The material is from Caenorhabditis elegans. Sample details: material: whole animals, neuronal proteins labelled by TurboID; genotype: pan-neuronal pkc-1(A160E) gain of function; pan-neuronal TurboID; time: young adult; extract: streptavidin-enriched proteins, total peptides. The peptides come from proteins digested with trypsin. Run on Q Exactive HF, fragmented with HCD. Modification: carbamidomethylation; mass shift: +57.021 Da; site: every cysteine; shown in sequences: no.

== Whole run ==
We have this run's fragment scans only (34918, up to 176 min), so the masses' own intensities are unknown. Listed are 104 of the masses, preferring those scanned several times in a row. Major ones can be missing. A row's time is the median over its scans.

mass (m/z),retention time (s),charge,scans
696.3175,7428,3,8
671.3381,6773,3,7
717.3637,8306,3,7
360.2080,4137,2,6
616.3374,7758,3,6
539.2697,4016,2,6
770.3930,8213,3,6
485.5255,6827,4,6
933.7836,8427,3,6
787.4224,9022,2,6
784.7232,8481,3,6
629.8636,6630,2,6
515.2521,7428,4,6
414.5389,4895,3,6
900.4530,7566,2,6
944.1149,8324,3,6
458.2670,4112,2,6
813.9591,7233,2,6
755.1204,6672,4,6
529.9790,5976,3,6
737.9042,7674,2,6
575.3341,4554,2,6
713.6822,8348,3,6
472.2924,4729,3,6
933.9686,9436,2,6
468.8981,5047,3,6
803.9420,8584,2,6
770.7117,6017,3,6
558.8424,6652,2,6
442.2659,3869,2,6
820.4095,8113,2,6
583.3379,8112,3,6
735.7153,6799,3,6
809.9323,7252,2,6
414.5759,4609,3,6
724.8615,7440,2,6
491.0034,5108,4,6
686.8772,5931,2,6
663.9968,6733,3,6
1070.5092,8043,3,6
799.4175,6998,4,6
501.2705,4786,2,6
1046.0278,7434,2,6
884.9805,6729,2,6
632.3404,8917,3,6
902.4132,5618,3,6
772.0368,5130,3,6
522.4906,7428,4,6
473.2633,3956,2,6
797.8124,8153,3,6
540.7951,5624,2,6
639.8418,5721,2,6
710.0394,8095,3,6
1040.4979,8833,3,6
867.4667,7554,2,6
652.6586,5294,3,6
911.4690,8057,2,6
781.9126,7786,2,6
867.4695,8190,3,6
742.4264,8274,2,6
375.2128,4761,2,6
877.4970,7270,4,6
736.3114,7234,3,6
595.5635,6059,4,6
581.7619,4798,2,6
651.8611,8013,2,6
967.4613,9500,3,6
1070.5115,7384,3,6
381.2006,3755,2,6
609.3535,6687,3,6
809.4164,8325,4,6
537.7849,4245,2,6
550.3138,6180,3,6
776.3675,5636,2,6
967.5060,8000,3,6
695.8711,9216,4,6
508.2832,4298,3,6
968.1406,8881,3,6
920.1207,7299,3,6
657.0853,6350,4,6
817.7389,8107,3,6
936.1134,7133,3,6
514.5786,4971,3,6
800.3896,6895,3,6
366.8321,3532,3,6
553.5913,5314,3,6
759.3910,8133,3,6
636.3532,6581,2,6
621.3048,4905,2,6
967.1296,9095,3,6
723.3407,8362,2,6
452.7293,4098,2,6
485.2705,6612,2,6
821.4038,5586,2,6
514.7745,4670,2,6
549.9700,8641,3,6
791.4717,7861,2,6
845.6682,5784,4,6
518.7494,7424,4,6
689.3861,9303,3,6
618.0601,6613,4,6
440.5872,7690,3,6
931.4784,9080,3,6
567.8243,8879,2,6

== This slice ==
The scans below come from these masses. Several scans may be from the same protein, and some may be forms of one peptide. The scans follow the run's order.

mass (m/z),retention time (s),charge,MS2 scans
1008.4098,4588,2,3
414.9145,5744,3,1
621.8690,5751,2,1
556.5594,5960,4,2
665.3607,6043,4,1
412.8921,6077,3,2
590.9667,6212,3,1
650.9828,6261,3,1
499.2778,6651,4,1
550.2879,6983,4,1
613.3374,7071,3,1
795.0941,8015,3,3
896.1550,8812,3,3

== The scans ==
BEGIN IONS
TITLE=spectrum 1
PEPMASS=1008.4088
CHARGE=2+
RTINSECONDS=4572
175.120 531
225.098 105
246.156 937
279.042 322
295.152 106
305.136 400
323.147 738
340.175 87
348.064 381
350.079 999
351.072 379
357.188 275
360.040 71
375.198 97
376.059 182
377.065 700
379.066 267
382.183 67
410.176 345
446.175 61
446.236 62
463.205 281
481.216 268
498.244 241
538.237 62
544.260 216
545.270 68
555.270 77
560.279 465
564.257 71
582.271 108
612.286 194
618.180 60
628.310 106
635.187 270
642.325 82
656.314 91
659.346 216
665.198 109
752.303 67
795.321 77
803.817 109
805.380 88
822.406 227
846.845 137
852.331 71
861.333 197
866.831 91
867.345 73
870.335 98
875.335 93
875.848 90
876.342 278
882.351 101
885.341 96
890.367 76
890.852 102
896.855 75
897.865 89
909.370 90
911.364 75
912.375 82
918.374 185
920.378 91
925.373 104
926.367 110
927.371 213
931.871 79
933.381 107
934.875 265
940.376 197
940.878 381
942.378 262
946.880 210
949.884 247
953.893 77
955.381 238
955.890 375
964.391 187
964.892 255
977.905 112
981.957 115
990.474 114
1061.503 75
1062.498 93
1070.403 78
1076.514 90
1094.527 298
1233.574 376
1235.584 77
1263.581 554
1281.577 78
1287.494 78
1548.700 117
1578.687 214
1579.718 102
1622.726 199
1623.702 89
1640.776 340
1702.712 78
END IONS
Best match: unidentified

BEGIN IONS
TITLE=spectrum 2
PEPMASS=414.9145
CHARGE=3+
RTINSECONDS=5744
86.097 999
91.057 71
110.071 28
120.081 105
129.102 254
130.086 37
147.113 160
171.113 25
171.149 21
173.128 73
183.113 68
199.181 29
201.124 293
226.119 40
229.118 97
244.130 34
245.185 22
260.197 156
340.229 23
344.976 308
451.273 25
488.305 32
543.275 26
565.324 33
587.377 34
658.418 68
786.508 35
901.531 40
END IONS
Best match: IDIDKAVVELK, confident
Source protein: Glycine--tRNA ligase (gars-1, Q10039)
Identified fragments:
mz,ion
86.097,imm. L/I
129.102,y1-H2O
130.086,y1-NH3
147.113,y1
171.113,int. AV
201.124,a2
229.118,b2
244.130,int. DK
260.197,y2
451.273,y8(2+)
488.305,y4
565.324,y10(2+)
587.377,y5
658.418,y6
786.508,y7
901.531,y8

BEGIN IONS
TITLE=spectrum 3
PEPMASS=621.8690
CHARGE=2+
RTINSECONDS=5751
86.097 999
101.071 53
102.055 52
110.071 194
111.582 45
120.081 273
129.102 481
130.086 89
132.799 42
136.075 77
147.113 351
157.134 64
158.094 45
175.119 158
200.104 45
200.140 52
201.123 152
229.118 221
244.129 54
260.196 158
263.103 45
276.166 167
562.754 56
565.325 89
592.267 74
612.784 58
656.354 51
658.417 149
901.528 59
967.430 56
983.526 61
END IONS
The same neutral mass as scan 2, in a different charge state and at about the same time. The peaks in common include that scan's b2, y1, y2, y6, y8 and y10(2+).
Best match: IDIDKAVVELK, confident
Source protein: Glycine--tRNA ligase (gars-1, Q10039)
Identified fragments:
mz,ion
86.097,imm. L/I
102.055,imm. E
129.102,y1-H2O
130.086,y1-NH3
147.113,y1
200.140,int. KA
201.123,a2
229.118,b2
244.129,int. DK
260.196,y2
565.325,y10(2+)
656.354,b6
658.417,y6
901.528,y8
983.526,b9

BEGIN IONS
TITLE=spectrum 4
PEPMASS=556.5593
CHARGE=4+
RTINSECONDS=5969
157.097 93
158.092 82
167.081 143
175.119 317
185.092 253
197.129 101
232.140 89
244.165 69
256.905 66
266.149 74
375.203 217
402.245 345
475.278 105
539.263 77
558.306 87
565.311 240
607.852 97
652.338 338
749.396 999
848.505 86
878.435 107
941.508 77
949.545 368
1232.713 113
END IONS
Best match: KIHVQEITPSVIEPSYGIGR, confident
Source protein: Glycine--tRNA ligase (gars-1, Q10039)
Identified fragments:
mz,ion
157.097,int. PS-CO
158.092,y1-NH3
167.081,int. PS-H2O
175.119,y1
185.092,int. PS
232.140,y2
375.203,y7(2+)
402.245,y4
475.278,b8(2+)
558.306,b10-H2O(2+)
565.311,y5
607.852,b11-H2O(2+)
652.338,y6
749.396,y7
848.505,b7
878.435,y8
949.545,b8
1232.713,b11

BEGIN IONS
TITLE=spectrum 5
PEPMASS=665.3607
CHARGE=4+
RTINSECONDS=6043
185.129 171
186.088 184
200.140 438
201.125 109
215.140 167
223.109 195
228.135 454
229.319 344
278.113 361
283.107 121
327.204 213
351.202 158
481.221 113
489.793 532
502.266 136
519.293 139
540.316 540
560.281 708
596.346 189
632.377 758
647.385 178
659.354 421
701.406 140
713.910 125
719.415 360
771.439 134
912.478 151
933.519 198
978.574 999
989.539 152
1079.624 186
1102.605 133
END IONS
Best match: KLYNLSVDGQNYALTPEHLNIKK, probable
Source protein: Glycine--tRNA ligase (gars-1, Q10039)
Identified fragments:
mz,ion
185.129,int. AL
186.088,int. GQ
200.140,int. NL-CO
201.125,int. LS
215.140,int. LT
228.135,int. NL
278.113,int. YN
351.202,b6-H2O(2+)
489.793,y8(2+)
502.266,b4-NH3
519.293,b4
540.316,y9(2+)
632.377,b5
701.406,b6-H2O
713.910,y12(2+)
719.415,b6
912.478,y16-NH3(2+)
933.519,b8
978.574,y8
1079.624,y9

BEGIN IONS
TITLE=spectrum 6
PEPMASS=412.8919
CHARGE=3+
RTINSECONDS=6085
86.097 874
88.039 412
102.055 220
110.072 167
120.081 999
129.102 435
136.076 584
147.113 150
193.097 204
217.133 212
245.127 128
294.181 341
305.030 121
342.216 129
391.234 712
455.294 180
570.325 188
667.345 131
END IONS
Best match: KVNIDFEPFK, confident
Source protein: Eukaryotic peptide chain release factor subunit 1 (erfa-1, O16520)
Identified fragments:
mz,ion
86.097,imm. L/I
88.039,imm. D
102.055,imm. E
120.081,imm. F
129.102,y1-H2O
147.113,y1
217.133,int. PF-CO
245.127,int. PF
294.181,y2
342.216,b3
391.234,y3
455.294,b4
570.325,b5
667.345,y5

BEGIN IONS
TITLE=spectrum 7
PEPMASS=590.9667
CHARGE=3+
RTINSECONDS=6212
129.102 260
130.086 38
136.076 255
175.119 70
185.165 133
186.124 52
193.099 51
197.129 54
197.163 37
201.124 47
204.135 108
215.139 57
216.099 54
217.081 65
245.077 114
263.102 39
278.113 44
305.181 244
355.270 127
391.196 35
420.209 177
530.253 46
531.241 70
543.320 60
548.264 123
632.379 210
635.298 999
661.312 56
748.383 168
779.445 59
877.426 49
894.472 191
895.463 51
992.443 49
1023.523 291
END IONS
Best match: KLIGGYFDEISQDTGK, confident
Source protein: Eukaryotic peptide chain release factor subunit 1 (erfa-1, O16520)
Identified fragments:
mz,ion
129.102,y1-H2O
130.086,y1-NH3
136.076,imm. Y
186.124,y2-H2O
201.124,int. IS
204.135,y2
216.099,int. SQ
217.081,int. DT
245.077,int. DE
263.102,int. FD
278.113,int. GGY
305.181,y3
355.270,b3
391.196,int. IGGY
420.209,y4
530.253,y5-H2O
531.241,y5-NH3
548.264,y5
632.379,b6
635.298,y6
748.383,y7
779.445,b7
877.426,y8
894.472,b8
1023.523,b9

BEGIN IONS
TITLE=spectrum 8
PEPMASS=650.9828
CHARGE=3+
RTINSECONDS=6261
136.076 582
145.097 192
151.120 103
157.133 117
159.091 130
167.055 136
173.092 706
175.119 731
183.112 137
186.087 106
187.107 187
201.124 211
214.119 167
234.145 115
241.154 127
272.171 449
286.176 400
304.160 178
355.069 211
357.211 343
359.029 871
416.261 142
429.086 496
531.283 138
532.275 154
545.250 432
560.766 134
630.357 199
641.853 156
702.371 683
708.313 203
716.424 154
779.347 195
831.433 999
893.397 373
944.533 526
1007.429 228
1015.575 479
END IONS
Best match: RMEQYANNLEGLVEER, confident
Source protein: Receptor-type guanylate cyclase gcy-28 (gcy-28, Q86GV3)
Identified fragments:
mz,ion
136.076,imm. Y
175.119,y1
186.087,int. AN
304.160,y2
532.275,y4
545.250,b4
560.766,b9(2+)
702.371,y6
708.313,b5
779.347,b6
831.433,y7
893.397,b7
1007.429,b8

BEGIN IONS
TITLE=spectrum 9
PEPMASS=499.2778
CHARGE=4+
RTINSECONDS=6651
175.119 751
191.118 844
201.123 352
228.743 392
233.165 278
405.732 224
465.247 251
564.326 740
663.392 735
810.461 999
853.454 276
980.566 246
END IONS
Best match: AFLRPETAQGIFVNFKR, probable
Source protein: Glycine--tRNA ligase (gars-1, Q10039)
Identified fragments:
mz,ion
175.119,y1
191.118,a2
405.732,y6(2+)
564.326,y4
663.392,y5
810.461,y6
980.566,y8

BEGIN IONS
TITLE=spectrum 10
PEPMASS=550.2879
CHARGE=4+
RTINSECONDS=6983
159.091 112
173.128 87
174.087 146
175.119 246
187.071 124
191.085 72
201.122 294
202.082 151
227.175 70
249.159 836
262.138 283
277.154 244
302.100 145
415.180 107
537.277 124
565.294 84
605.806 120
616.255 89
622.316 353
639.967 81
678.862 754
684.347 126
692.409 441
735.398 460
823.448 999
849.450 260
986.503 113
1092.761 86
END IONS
Best match: NSLGEDILLNLRPDEEKDK, probable
Source protein: Eukaryotic peptide chain release factor subunit 1 (erfa-1, O16520)
Identified fragments:
mz,ion
174.087,a2
202.082,b2
262.138,y2
302.100,int. GED
415.180,int. LGED
565.294,y9(2+)
616.255,b6
622.316,y10(2+)
678.862,y11(2+)
735.398,y12(2+)
849.450,y14(2+)

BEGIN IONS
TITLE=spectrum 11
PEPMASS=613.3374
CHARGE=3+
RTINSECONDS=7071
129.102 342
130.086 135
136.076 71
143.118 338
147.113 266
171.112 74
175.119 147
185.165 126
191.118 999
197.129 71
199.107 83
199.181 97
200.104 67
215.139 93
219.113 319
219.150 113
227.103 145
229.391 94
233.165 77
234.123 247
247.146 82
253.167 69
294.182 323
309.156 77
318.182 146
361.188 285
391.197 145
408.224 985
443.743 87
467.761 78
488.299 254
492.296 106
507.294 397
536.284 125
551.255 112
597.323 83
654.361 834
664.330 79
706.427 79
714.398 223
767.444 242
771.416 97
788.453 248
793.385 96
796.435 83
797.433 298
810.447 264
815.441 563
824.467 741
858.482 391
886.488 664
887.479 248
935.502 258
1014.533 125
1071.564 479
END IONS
Compared with scan 9, this peptide measures about 156.09 Da lighter. Moved by the same mass: scan 9's y4 to 408.224 (y3 here), y5 to 507.294 (y4 here), y6 to 654.361 (y5 here), y8 to 824.467 (y7 here).
Best match: AFLRPETAQGIFVNFK, confident
Source protein: Glycine--tRNA ligase (gars-1, Q10039)
Identified fragments:
mz,ion
129.102,y1-H2O
130.086,y1-NH3
143.118,int. GI-CO
147.113,y1
171.112,int. GI
191.118,a2
199.107,int. PE-CO
200.104,int. AQ
219.113,b2
219.150,int. FV-CO
227.103,int. PE
247.146,int. FV
294.182,y2
318.182,int. GIF
361.188,int. FVN
391.197,y3-NH3
408.224,y3
443.743,b8(2+)
488.299,b4
507.294,y4
536.284,b10(2+)
654.361,y5
714.398,b6
767.444,y6
797.433,b7-H2O
810.447,y14(2+)
815.441,b7
824.467,y7
858.482,a8
886.488,b8
935.502,y8-NH3
1014.533,b9
1071.564,b10

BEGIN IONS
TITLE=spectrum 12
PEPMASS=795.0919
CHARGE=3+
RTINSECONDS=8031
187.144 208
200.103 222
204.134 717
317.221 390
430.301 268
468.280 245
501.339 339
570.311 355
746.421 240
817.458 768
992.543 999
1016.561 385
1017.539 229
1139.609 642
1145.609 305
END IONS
Best match: KLPEPVDVNFVEAQANMALLGK, confident
Source protein: Glycine--tRNA ligase (gars-1, Q10039)
Identified fragments:
mz,ion
200.103,int. AQ
204.134,y2
317.221,y3
430.301,y4
468.280,b4
501.339,y5
570.311,b10(2+)
746.421,y7
817.458,y8
992.543,b9
1016.561,y10
1139.609,b10
1145.609,y11

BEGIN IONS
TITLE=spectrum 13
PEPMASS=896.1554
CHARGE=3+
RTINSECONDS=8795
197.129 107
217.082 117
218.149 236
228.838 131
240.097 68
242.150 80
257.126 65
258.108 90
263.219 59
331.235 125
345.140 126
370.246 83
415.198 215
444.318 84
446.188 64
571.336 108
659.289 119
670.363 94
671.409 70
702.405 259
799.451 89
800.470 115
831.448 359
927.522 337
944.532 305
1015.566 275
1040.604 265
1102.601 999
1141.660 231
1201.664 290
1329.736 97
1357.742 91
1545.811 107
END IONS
Best match: KIQTSLQQLTSEQVSALEEELLAK, confident
Source protein: Glycine--tRNA ligase (gars-1, Q10039)
Identified fragments:
mz,ion
217.082,int. SE
218.149,y2
240.097,int. EQ-H2O
242.150,int. IQ
257.126,int. QQ
258.108,int. EQ
331.235,y3
345.140,int. SEQ
370.246,b3
444.318,y4
446.188,int. TSEQ
571.336,b10(2+)
670.363,b12-H2O(2+)
671.409,b6
702.405,y6
831.448,y7
927.522,b8
944.532,y8
1015.566,y9
1040.604,b9
1102.601,y10
1141.660,b10
1201.664,y11
1329.736,y12
1357.742,b12
1545.811,y14

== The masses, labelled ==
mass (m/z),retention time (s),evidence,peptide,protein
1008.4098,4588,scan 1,unknown,-
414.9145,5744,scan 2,IDIDKAVVELK,gars-1
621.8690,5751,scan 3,IDIDKAVVELK,gars-1
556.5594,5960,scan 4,KIHVQEITPSVIEPSYGIGR,gars-1
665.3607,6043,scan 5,KLYNLSVDGQNYALTPEHLNIKK,gars-1
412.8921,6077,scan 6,KVNIDFEPFK,erfa-1
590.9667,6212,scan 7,KLIGGYFDEISQDTGK,erfa-1
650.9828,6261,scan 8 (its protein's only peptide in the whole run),RMEQYANNLEGLVEER,gcy-28 (rests on one peptide)
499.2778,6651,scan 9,AFLRPETAQGIFVNFKR,gars-1
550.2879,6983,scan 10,NSLGEDILLNLRPDEEKDK,erfa-1
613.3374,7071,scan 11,AFLRPETAQGIFVNFK,gars-1
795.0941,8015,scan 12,KLPEPVDVNFVEAQANMALLGK,gars-1
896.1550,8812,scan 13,KIQTSLQQLTSEQVSALEEELLAK,gars-1

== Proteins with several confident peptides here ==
- Scans 2, 3, 4, 5, 9, 11, 12 and 13: 7 peptides of Glycine--tRNA ligase (gars-1, Q10039). These scans cover residues 99-109, 304-320, 495-516, 524-570 and 574-593 of its 742 residues.
- Scans 6, 7 and 10: 3 peptides of Eukaryotic peptide chain release factor subunit 1 (erfa-1, O16520). These scans cover residues 117-126, 293-308 and 343-361 of its 593 residues.